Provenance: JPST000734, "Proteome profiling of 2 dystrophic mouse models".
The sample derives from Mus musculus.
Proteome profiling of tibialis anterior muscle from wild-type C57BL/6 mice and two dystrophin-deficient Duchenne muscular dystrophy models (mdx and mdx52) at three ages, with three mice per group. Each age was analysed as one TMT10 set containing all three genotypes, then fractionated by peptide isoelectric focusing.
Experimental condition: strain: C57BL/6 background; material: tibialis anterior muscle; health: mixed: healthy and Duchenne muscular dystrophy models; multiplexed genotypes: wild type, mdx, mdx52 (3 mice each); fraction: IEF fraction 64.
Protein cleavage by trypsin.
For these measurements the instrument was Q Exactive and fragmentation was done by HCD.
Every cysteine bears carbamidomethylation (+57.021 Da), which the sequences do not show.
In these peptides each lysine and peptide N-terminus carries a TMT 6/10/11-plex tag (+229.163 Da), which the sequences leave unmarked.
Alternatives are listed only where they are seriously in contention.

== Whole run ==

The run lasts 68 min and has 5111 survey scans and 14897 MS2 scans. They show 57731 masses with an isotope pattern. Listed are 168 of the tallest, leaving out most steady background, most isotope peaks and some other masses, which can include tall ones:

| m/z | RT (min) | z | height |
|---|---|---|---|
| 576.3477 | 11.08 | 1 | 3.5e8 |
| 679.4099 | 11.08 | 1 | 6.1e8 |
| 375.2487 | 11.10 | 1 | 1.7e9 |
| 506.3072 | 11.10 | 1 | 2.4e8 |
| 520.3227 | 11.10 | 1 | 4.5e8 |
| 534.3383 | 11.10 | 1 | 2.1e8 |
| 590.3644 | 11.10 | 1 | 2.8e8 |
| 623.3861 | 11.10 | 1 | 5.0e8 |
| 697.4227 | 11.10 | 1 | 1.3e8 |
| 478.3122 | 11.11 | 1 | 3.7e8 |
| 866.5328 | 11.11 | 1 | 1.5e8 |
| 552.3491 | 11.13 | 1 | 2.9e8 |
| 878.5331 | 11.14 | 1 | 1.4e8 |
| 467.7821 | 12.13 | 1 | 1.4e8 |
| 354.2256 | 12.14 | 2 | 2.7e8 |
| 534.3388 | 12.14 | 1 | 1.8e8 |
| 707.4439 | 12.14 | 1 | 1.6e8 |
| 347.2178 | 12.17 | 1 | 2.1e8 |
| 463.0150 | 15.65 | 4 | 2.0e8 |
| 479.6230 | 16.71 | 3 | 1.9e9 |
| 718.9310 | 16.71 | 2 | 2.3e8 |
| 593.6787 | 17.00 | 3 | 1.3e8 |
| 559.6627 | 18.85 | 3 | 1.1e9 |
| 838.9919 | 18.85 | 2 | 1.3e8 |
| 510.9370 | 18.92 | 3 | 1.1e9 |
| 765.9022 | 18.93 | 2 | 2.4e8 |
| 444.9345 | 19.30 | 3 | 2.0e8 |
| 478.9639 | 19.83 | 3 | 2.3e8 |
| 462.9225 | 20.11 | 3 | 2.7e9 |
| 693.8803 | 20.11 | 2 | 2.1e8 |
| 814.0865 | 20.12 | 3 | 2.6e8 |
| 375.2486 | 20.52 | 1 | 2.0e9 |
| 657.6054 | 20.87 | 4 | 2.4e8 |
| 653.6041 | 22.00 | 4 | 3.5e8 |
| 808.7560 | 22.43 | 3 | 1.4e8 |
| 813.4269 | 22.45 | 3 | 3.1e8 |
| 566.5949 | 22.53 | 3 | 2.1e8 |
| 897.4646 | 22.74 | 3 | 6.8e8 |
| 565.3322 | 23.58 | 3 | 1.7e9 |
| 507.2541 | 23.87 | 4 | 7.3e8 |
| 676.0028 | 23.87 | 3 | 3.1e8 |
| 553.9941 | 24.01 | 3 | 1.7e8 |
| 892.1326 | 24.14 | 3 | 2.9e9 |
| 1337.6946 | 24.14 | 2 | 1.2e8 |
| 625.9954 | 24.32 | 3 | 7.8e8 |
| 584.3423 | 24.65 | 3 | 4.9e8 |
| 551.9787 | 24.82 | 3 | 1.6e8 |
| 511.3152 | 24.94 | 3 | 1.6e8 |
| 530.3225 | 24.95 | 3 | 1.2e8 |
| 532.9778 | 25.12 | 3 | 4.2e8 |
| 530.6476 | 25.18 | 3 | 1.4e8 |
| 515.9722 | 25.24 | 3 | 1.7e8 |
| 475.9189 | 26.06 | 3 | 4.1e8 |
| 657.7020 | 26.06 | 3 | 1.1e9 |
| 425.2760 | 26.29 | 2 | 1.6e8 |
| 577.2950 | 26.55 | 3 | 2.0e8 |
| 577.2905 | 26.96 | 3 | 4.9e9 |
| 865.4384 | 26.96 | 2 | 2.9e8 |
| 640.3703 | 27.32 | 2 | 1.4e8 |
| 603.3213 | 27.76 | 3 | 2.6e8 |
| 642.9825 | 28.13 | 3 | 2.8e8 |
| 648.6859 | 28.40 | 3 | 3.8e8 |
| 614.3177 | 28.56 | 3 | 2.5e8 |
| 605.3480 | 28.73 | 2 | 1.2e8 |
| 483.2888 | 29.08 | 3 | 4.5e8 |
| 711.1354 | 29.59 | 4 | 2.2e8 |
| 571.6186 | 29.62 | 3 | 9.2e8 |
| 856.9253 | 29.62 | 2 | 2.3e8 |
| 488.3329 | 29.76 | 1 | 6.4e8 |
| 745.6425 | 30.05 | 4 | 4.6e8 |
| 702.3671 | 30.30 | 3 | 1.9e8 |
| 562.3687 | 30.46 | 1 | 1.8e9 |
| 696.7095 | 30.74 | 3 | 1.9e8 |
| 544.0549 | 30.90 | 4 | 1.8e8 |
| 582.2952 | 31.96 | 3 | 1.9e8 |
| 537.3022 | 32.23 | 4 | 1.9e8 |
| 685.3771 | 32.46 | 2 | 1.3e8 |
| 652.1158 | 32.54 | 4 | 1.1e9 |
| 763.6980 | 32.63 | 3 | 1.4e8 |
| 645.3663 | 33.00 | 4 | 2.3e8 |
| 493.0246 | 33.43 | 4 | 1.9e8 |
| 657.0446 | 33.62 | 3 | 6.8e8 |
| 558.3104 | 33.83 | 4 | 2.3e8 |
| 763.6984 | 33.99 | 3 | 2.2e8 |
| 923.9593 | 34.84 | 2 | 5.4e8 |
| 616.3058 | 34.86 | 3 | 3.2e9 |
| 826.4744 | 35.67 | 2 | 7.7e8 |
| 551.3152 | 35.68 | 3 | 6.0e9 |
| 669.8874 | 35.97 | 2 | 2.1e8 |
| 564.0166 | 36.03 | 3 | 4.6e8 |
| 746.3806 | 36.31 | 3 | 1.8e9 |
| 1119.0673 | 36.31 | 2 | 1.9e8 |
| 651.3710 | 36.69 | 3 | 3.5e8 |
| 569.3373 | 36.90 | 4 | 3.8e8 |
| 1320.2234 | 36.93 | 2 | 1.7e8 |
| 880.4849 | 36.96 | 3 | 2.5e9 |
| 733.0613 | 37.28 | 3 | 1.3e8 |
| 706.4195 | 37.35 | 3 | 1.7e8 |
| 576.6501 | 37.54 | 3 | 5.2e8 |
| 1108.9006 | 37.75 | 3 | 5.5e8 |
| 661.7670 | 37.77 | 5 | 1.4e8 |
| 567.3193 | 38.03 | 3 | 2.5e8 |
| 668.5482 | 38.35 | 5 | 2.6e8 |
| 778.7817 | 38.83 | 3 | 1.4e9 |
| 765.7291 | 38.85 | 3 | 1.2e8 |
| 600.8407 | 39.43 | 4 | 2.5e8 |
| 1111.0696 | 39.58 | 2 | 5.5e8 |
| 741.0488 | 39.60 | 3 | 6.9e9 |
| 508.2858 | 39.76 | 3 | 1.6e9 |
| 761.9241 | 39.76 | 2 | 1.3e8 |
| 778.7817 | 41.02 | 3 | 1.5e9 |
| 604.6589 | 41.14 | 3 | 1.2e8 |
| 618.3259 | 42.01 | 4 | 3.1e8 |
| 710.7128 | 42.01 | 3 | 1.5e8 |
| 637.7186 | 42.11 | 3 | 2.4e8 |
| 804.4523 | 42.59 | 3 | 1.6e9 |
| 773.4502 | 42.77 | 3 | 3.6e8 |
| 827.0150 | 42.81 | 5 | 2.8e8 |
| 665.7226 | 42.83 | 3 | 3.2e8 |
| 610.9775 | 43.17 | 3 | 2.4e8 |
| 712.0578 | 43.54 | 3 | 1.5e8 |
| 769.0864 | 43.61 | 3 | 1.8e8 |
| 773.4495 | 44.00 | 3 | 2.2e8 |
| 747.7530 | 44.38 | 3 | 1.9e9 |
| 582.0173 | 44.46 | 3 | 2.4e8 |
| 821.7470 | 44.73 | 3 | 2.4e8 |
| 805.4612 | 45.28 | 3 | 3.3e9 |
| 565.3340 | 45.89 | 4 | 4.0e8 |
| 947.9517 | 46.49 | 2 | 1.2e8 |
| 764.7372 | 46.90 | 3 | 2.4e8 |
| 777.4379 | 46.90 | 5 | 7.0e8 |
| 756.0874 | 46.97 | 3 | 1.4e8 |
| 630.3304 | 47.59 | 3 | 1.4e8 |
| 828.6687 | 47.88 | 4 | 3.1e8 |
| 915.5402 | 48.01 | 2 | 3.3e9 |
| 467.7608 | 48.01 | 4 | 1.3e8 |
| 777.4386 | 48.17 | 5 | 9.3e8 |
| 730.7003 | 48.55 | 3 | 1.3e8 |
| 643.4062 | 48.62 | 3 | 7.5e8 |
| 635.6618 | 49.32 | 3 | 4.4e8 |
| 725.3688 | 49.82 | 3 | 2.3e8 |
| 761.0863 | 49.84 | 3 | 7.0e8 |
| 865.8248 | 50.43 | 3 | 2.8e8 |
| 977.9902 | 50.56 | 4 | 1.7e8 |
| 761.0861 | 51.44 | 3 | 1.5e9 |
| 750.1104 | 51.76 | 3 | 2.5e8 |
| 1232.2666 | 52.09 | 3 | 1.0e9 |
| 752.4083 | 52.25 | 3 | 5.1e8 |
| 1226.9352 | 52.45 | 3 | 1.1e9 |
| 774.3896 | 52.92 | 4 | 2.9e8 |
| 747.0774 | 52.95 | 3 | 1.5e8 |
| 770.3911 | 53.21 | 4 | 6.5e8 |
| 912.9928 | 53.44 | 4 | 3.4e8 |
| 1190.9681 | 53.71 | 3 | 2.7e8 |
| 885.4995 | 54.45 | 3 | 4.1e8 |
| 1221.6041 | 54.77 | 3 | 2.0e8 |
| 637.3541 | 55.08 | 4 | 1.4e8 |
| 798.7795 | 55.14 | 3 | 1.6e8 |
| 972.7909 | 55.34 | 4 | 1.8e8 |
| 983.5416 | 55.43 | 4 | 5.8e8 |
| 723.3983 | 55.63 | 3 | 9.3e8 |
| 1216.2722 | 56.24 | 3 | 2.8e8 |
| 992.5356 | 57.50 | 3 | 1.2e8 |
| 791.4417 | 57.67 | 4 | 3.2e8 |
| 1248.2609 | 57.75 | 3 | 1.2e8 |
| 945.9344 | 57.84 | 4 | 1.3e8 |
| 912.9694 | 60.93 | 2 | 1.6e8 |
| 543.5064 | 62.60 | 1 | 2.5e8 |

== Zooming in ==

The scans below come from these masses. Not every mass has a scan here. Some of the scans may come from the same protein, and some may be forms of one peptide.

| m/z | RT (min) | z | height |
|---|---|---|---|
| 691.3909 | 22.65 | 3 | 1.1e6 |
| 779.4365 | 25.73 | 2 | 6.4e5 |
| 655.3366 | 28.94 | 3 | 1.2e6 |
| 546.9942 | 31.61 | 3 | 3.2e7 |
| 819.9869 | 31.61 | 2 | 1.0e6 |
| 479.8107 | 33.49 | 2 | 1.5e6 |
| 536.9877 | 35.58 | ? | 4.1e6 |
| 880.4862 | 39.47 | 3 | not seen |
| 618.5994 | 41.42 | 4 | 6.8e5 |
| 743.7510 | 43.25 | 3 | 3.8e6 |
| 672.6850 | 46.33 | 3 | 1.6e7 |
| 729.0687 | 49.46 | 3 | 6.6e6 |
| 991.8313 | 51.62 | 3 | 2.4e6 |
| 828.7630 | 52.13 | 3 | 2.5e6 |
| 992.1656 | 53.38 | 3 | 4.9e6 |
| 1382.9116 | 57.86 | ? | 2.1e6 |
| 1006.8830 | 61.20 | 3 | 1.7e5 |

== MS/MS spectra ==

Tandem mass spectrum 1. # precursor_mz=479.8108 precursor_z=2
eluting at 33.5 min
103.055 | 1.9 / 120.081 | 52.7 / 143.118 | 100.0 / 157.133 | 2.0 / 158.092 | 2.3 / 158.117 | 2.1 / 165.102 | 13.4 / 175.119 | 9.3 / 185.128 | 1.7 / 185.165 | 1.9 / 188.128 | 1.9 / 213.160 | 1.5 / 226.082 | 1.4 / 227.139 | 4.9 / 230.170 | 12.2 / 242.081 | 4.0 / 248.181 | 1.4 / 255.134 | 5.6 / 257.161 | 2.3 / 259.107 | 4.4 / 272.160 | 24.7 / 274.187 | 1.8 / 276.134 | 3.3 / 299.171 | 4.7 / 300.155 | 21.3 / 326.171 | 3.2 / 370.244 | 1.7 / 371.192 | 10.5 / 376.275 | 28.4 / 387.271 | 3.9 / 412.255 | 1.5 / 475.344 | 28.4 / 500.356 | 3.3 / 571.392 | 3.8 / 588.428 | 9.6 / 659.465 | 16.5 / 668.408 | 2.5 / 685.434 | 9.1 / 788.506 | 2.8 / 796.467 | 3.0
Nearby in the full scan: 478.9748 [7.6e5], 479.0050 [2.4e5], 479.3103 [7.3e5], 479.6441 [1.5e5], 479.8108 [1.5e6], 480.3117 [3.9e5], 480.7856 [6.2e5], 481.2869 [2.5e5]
Fragment matches: -
Possible peptides: not identified

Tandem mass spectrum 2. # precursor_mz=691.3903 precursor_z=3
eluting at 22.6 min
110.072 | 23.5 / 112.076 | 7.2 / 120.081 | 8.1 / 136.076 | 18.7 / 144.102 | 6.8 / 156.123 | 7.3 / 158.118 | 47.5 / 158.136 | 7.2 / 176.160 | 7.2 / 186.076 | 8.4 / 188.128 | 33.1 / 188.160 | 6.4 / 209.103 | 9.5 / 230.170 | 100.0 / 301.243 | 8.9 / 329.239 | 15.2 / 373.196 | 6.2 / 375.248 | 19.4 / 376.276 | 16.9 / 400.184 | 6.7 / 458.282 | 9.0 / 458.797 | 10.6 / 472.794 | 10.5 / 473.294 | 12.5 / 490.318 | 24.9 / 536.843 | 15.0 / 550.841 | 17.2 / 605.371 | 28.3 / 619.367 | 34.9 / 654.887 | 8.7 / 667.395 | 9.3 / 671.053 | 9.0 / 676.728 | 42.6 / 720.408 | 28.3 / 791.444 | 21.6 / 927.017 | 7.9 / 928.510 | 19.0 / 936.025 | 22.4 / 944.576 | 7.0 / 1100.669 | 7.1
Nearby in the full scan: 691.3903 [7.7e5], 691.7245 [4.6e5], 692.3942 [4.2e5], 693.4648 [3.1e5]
Fragment matches: -
Possible peptides: no peptide assigned

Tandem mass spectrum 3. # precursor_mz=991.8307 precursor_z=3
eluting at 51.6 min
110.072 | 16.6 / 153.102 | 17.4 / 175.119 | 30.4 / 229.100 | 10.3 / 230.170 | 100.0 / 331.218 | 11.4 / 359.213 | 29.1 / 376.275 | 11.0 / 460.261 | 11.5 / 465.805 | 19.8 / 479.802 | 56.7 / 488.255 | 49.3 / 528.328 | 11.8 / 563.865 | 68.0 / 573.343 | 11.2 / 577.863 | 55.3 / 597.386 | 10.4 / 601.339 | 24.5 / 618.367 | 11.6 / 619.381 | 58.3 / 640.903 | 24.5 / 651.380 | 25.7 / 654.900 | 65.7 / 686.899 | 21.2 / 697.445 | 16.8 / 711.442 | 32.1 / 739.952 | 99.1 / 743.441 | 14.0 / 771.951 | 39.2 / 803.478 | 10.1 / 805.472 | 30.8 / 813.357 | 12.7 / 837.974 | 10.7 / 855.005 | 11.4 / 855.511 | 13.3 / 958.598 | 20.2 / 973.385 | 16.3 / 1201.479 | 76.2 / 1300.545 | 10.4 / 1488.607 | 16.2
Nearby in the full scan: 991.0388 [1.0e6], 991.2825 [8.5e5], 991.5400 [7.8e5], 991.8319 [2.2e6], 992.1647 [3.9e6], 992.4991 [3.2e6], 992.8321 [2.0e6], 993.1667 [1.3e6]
Fragment matches: y1 at 175.119 | int. PM at 229.100 | intact tag at 230.170 | a1 at 331.218 | b1 at 359.213 | a2 at 460.261 | b4^2+ at 479.802 | b2 at 488.255 | b5^2+ at 528.328 | a3 at 573.343 | b6^2+ at 577.863 | b3 at 601.339 | b7^2+ at 651.380 | b8^2+ at 686.899 | int. EIKP at 697.445 | b9^2+ at 743.441 | b10^2+ at 771.951 | y6 at 813.357 | b4 at 958.598 | y7 at 973.385 | y9 at 1201.479 | y10 at 1300.545 | y12 at 1488.607
Possible peptides:
- EEIKPVM[Oxidation]ALGMVPMCSYQMER (prob. 99%)
Source protein: Carnitine O-palmitoyltransferase 1, muscle isoform (Cpt1b, Q924X2)

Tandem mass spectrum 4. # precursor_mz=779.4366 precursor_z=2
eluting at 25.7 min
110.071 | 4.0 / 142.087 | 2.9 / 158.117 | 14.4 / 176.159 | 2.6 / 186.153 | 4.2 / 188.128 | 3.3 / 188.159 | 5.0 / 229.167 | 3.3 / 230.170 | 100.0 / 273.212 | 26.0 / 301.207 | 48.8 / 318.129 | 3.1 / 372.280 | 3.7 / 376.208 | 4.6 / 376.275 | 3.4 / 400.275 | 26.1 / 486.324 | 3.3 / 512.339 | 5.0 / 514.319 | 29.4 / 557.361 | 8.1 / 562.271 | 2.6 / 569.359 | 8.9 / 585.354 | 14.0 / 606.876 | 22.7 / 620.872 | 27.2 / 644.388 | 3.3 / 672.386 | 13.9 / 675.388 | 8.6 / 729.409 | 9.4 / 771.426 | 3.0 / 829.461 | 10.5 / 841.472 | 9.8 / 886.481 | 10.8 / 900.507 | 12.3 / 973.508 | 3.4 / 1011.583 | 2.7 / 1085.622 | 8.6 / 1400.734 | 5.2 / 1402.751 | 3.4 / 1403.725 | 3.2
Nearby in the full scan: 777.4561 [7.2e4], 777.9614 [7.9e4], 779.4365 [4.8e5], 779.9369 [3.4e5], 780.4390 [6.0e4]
Fragment matches: intact tag at 230.170 | a1 at 273.212 | b1 at 301.207 | y3 at 318.129 | a2 at 372.280 | b2 at 400.275 | a3 at 486.324 | int. PGK at 512.339 | b3 at 514.319 | a4 at 557.361 | int. GPGK at 569.359 | b4 at 585.354 | b9^2+ at 620.872 | a5 at 644.388 | b5 at 672.386 | y4 at 675.388 | b6 at 729.409 | y6 at 829.461 | y7 at 886.481 | y8 at 973.508
Possible peptides:
- AVNASGPGKPSD (prob. 99%)
Source protein: Myomesin 2 (Myom2, Q14BI5)

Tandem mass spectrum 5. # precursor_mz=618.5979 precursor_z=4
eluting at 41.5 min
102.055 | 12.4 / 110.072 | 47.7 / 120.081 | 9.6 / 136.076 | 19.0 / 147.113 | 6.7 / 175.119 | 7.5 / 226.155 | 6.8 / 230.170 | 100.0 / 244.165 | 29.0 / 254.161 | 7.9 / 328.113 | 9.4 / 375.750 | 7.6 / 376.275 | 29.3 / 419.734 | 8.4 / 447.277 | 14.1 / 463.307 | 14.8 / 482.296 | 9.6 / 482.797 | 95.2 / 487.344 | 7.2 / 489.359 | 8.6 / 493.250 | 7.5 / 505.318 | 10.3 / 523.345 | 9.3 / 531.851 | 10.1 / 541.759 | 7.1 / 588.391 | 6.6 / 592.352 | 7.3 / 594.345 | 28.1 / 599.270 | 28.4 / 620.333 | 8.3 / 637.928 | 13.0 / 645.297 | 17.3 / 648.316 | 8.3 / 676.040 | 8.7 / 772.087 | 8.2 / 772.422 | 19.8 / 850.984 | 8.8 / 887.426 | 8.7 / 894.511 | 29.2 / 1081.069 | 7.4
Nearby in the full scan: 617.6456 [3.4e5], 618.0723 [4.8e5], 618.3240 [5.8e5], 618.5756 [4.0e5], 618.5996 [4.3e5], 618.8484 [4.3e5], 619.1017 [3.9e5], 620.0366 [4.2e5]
Fragment matches: imm(E) at 102.055 | imm(Y) at 136.076 | intact tag at 230.170 | y1 at 376.275 | y2 at 463.307 | y5-NH3^2+ at 523.345 | y5^2+ at 531.851 | b6^2+ at 541.759 | y6^2+ at 588.391 | y3 at 592.352 | b7^2+ at 599.270 | a3 at 620.333 | y7^2+ at 637.928 | b3 at 648.316
Possible peptides:
- AEW[Dioxidation]YRDDVLLKESK (prob. 85%)
Source protein: Myomesin 2 (Myom2, Q14BI5)

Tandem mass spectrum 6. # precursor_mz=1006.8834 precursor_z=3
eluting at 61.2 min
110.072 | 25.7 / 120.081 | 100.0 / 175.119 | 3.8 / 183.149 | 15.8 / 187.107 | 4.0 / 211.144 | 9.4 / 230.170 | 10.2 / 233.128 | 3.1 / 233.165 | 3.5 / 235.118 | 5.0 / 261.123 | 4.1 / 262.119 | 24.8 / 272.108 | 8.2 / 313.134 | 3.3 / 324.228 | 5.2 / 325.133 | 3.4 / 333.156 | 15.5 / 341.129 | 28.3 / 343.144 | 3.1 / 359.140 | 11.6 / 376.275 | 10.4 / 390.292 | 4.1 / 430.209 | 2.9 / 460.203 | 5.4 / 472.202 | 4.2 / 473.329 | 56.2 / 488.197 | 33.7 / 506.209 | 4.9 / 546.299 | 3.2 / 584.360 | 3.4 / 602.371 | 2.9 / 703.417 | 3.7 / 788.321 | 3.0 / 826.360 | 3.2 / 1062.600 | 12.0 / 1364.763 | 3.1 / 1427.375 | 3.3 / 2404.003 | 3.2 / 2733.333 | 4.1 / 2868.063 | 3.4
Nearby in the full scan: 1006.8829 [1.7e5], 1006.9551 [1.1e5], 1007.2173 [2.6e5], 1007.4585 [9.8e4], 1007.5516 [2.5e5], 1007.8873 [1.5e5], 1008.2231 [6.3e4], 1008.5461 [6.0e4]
Fragment matches: -
Possible peptides: unknown

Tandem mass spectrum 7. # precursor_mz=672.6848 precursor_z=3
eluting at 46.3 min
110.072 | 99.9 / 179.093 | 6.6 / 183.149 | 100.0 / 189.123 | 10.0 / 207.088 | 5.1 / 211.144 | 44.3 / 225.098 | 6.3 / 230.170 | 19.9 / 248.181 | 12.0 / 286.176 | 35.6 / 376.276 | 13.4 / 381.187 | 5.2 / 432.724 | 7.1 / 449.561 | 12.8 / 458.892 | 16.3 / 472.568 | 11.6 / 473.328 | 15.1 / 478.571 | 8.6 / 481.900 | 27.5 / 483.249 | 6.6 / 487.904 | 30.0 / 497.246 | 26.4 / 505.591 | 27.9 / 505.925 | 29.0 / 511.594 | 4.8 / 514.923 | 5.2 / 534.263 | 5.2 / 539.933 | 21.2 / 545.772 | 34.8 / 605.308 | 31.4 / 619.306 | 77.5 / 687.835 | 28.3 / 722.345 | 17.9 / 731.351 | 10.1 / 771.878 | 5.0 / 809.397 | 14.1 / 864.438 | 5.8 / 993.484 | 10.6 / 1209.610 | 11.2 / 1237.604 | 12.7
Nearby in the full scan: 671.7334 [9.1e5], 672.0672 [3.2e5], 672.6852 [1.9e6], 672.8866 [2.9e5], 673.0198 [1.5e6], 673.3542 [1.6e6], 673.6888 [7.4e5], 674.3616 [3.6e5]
Fragment matches: imm(H) at 110.072 | int. LP-CO at 183.149 | y2 at 189.123 | int. HS-H2O at 207.088 | int. LP at 211.144 | int. HS at 225.098 | intact tag at 230.170 | y3 at 286.176 | int. HSVG at 381.187 | b5^2+ at 432.724 | b6^2+ at 497.246 | b7^2+ at 545.772 | b8^2+ at 619.306 | b9^2+ at 687.835 | b10-H2O^2+ at 722.345 | b10^2+ at 731.351 | b11-H2O^2+ at 771.878 | b12^2+ at 809.397 | b5 at 864.438 | b6 at 993.484 | a8 at 1209.610 | b8 at 1237.604
Possible peptides:
- YRGEEEPFHSVGLPIG (prob. 99%)
Source protein: Myomesin 2 (Myom2, Q14BI5)

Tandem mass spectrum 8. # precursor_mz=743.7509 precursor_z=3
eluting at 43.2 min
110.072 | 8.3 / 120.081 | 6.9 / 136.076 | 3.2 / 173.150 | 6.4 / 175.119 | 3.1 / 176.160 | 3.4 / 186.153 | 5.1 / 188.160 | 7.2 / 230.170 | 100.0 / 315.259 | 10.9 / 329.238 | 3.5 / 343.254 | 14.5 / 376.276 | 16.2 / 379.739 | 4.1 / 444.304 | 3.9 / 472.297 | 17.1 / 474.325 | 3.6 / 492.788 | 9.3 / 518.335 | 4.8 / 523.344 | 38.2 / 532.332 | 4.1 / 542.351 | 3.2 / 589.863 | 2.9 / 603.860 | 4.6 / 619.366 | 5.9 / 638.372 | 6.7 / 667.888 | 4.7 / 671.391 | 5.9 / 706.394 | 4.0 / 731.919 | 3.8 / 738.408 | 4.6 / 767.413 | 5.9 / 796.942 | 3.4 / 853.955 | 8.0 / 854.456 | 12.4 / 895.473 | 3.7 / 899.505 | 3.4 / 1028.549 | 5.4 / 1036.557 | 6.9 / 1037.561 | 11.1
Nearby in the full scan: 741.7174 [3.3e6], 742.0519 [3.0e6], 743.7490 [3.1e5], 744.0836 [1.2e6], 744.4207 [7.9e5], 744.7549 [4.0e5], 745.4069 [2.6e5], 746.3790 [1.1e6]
Fragment matches: imm(F) at 120.081 | intact tag at 230.170 | a1 at 315.259 | b1 at 343.254 | y1 at 376.276 | a2 at 444.304 | b2 at 472.297 | y2 at 523.344 | b5^2+ at 532.332 | b6^2+ at 603.860 | b3 at 619.366 | y3 at 638.372 | b7^2+ at 667.888 | b4 at 706.394 | b8^2+ at 731.919 | y4 at 767.413 | y9-H2O^2+ at 796.942 | b10^2+ at 853.955 | b10^2+ isotope at 854.456 | y5 at 895.473
Possible peptides:
- IEFSKE[Methyl]QQEDFK (prob. 90%)
Source protein: Myosin light chain 1/3, skeletal muscle isoform (Myl1, P05977)

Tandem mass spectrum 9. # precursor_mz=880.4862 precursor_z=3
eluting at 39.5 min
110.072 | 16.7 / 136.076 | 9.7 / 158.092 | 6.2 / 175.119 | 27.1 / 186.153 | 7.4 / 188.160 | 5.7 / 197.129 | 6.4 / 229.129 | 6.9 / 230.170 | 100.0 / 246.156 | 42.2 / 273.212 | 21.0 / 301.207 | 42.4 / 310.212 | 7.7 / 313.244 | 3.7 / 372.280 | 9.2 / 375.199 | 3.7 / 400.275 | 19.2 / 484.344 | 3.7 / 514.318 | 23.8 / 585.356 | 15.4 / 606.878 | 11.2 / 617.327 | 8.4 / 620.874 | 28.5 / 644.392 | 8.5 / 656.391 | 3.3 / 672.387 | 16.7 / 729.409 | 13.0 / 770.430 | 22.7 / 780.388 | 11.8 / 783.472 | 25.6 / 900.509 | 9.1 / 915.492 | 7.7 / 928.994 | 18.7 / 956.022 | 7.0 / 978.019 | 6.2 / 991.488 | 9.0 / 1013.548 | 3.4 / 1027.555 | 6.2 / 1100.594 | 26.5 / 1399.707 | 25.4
Compared with scan 4, the neutral mass is about 1081.58 Da heavier. Recurring here: scan 4's b1, b2, b3, b4, b5, b6 and b9^2+. Moved by the same mass: scan 4's y3 to 1399.707 (y13 here).
Fragment matches: y1-NH3 at 158.092 | y1 at 175.119 | int. PV at 197.129 | y2-NH3 at 229.129 | intact tag at 230.170 | y2 at 246.156 | a1 at 273.212 | b1 at 301.207 | int. PVL at 310.212 | a2 at 372.280 | y3 at 375.199 | b2 at 400.275 | b3 at 514.318 | b4 at 585.356 | b9^2+ at 620.874 | a5 at 644.392 | b5 at 672.387 | b6 at 729.409 | b12^2+ at 770.430 | y7 at 783.472 | b15^2+ at 928.994 | y16^2+ at 956.022 | y10 at 1100.594 | y13 at 1399.707
Possible peptides:
- AVNASGPGKPSDTSEPVLVEAR (prob. 99%)
Source protein: Myomesin 2 (Myom2, Q14BI5)

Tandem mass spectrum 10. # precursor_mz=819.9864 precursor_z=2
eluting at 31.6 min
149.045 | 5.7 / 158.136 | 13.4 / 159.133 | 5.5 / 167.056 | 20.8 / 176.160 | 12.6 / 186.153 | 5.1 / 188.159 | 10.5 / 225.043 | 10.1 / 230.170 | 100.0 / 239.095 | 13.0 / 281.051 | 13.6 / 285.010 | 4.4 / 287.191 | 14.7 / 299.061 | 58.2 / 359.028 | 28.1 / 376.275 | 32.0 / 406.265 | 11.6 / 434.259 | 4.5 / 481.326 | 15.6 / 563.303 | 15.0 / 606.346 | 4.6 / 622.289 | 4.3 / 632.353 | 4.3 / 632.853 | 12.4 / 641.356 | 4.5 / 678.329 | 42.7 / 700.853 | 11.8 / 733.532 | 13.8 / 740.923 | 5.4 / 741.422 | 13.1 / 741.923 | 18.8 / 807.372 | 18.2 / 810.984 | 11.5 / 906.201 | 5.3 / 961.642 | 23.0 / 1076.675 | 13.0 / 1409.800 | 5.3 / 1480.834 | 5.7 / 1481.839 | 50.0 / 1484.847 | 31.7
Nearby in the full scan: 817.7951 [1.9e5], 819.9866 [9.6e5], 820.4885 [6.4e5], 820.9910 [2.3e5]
Fragment matches: intact tag at 230.170 | b1 at 287.191 | y1 at 376.275 | a2 at 406.265 | b2 at 434.259 | y4^2+ at 481.326 | b3 at 563.303 | b7^2+ at 632.353 | b4 at 678.329 | y2 at 733.532 | b5 at 807.372 | parent-H2O^2+ at 810.984 | y4 at 961.642 | y5 at 1076.675
Possible peptides:
- GFEDEVKK (prob. 99%)
Source protein: eIF5-mimic protein 2 (Bzw1, Q9CQC6)

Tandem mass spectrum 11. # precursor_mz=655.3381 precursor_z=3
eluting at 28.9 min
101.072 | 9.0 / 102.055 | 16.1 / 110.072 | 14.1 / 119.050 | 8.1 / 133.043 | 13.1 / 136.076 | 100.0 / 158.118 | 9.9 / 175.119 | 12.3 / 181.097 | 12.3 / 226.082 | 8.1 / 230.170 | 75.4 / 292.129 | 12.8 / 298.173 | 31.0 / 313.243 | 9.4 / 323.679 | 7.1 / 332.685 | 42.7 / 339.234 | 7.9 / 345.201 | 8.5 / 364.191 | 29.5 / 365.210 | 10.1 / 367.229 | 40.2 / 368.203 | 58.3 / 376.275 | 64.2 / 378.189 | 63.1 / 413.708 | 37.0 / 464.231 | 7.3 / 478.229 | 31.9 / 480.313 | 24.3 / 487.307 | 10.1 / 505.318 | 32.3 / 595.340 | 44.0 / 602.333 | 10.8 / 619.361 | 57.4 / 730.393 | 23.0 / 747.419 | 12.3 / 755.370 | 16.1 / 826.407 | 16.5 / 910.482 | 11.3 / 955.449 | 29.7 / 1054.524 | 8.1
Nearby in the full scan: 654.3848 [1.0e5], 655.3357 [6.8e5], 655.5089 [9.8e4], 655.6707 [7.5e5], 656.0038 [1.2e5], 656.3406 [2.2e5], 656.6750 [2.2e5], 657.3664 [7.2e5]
Fragment matches: imm(Q) at 101.072 | imm(E) at 102.055 | imm(H) at 110.072 | imm(C(cam)) at 133.043 | imm(Y) at 136.076 | intact tag at 230.170 | int. YQ at 292.129 | b3^2+ at 298.173 | a1 at 339.234 | y4-H2O^2+ at 365.210 | b1 at 367.229 | y1 at 376.275 | b4^2+ at 378.189 | b5^2+ at 413.708 | b6^2+ at 478.229 | b2 at 480.313 | y2-H2O at 487.307 | y2 at 505.318 | b3 at 595.340 | y3-NH3 at 602.333 | y3 at 619.361 | y4-NH3 at 730.393 | y4 at 747.419 | b4 at 755.370 | b5 at 826.407 | y5 at 910.482 | b6 at 955.449 | b7 at 1054.524
Possible peptides:
- HIDCAQ[Deamidated]VYQNEK (prob. 99%)
Source protein: Aldo-keto reductase family 1 member B1 (Akr1b1, P45376)

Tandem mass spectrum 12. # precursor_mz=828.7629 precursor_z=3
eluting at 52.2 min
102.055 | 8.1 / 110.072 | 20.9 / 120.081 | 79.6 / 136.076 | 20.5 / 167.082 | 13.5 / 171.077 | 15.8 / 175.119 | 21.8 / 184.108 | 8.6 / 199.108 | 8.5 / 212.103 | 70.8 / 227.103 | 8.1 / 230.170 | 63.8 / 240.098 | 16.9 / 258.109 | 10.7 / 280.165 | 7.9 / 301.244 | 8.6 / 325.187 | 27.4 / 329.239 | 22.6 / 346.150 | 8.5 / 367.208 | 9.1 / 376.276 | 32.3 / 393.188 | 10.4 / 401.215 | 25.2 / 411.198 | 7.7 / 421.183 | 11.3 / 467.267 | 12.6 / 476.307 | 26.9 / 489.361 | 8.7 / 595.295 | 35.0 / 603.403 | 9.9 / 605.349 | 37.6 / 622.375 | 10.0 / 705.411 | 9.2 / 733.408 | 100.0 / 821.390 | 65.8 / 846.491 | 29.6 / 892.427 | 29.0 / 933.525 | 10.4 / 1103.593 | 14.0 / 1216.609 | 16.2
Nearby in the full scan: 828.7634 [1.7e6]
Fragment matches: imm(E) at 102.055 | imm(H) at 110.072 | imm(F) at 120.081 | y1 at 175.119 | int. PN-CO at 184.108 | int. PE-CO at 199.108 | int. PN at 212.103 | int. PE at 227.103 | intact tag at 230.170 | int. EQ-H2O at 240.098 | int. EQ at 258.109 | a1 at 301.244 | int. PNL at 325.187 | b1 at 329.239 | y3 at 401.215 | y7^2+ at 411.198 | int. PEGH at 421.183 | b2 at 476.307 | y5 at 595.295 | b3 at 605.349 | a4 at 705.411 | b4 at 733.408 | y7 at 821.390 | b5 at 846.491 | y8 at 892.427 | b6 at 933.525 | b8-H2O at 1103.593 | y11 at 1216.609
Possible peptides:
- VFEQISTSFPNLAPEGHPER (prob. 99%)
Source protein: Nesprin-2 (Syne2, Q6ZWQ0)

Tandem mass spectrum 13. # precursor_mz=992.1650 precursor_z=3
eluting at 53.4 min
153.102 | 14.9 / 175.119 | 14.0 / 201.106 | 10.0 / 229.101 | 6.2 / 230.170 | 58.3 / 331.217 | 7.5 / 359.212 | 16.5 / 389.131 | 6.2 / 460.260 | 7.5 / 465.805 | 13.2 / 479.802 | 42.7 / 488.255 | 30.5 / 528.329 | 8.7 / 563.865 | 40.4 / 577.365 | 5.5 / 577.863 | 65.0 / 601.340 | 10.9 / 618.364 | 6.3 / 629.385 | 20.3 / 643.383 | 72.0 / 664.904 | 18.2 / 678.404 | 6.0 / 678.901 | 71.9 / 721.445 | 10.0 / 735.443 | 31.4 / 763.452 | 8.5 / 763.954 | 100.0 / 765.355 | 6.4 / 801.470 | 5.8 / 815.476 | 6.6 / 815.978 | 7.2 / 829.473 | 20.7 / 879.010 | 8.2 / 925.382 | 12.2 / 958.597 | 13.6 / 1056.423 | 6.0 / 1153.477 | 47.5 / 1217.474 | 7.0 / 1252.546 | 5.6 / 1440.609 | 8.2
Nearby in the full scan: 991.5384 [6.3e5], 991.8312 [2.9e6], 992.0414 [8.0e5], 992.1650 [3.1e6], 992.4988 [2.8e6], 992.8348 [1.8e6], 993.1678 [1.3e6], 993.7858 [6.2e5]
Fragment matches: y1 at 175.119 | intact tag at 230.170 | a1 at 331.217 | b1 at 359.212 | a2 at 460.260 | b4^2+ at 479.802 | b2 at 488.255 | b5^2+ at 528.329 | b6^2+ at 577.863 | b3 at 601.340 | b7^2+ at 643.383 | b8^2+ at 678.901 | b9^2+ at 735.443 | b10^2+ at 763.954 | b11^2+ at 829.473 | b12^2+ at 879.010 | b4 at 958.597 | y8-CH4SO at 1056.423 | y9-CH4SO at 1153.477 | y9 at 1217.474 | y10-CH4SO at 1252.546 | y12-CH4SO at 1440.609
Possible peptides:
- EEIKPVMALGMVPM[Oxidation]CSYQMER as its M+1 isotope (prob. 55%)
- EEIKPVMALGMVPMCSYQM[Oxidation]ER as its M+1 isotope (prob. 40%)
The doubt is over which residue is modified.
Source protein: Carnitine O-palmitoyltransferase 1, muscle isoform (Cpt1b, Q924X2)

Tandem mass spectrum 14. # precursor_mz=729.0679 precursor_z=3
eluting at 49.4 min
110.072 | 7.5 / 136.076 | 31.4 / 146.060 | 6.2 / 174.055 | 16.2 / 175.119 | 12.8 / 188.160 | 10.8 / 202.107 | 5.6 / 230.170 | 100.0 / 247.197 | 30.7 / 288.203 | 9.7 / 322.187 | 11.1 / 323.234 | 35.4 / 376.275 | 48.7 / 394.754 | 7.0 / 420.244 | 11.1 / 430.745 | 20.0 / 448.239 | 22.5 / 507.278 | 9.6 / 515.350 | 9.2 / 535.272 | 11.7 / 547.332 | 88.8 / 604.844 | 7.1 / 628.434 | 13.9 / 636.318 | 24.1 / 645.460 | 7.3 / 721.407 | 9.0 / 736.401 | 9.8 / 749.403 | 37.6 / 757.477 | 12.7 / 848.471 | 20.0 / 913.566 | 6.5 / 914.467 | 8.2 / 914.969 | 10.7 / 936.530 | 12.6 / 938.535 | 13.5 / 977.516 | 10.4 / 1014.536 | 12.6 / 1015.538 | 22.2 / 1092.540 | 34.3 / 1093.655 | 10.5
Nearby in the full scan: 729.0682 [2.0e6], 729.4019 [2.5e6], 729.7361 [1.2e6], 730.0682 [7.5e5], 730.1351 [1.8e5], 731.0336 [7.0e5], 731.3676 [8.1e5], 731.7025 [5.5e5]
Fragment matches: imm(Y) at 136.076 | intact tag at 230.170 | y3^2+ at 323.234 | y1 at 376.275 | a1 at 420.244 | b1 at 448.239 | a2 at 507.278 | y2-NH3 at 515.350 | b2 at 535.272 | y7^2+ at 547.332 | y8^2+ at 604.844 | y3-NH3 at 628.434 | b3 at 636.318 | y3 at 645.460 | a4 at 721.407 | b4 at 749.403 | y4-NH3 at 757.477 | b5 at 848.471 | y6-NH3 at 913.566 | b6 at 977.516 | b7 at 1092.540 | y7 at 1093.655
Possible peptides:
- W[Dioxidation]STLVEDYGVELRK (prob. 90%)
Source protein: 26S proteasome non-ATPase regulatory subunit 12 (Psmd12, Q9D8W5)

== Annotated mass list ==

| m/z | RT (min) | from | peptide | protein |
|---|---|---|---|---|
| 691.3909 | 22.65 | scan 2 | not assigned | - |
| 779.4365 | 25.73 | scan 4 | AVNASGPGKPSD | Myom2 |
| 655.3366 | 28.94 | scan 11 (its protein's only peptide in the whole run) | HIDCAQ[Deamidated]VYQNEK | Akr1b1 (rests on one peptide) |
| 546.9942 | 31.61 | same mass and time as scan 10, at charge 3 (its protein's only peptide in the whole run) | GFEDEVKK | Bzw1 (rests on one peptide) |
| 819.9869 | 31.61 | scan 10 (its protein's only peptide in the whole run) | GFEDEVKK | Bzw1 (rests on one peptide) |
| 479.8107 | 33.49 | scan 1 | not assigned | - |
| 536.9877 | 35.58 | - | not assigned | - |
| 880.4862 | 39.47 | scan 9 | AVNASGPGKPSDTSEPVLVEAR | Myom2 |
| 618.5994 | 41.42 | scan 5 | AEW[Dioxidation]YRDDVLLKESK | Myom2 |
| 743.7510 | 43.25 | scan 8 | IEFSKE[Methyl]QQEDFK | Myl1 |
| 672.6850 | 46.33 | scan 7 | YRGEEEPFHSVGLPIG | Myom2 |
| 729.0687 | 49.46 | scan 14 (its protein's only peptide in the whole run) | W[Dioxidation]STLVEDYGVELRK | Psmd12 (rests on one peptide) |
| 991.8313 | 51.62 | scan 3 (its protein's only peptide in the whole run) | EEIKPVM[Oxidation]ALGMVPMCSYQMER | Cpt1b (rests on one peptide) |
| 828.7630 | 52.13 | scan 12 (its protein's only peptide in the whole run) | VFEQISTSFPNLAPEGHPER | Syne2 (rests on one peptide) |
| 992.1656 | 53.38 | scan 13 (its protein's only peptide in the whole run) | EEIKPVMALGMVPM[Oxidation]CSYQMER as its M+1 isotope (site uncertain) | Cpt1b (rests on one peptide) |
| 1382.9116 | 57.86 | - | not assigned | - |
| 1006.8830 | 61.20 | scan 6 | not assigned | - |

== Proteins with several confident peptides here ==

- Scans 4, 5, 7 and 9: 4 peptides of Myomesin 2 (Myom2, Q14BI5). These scans cover residues 249-264, 314-327 and 889-910 of its 1463 residues.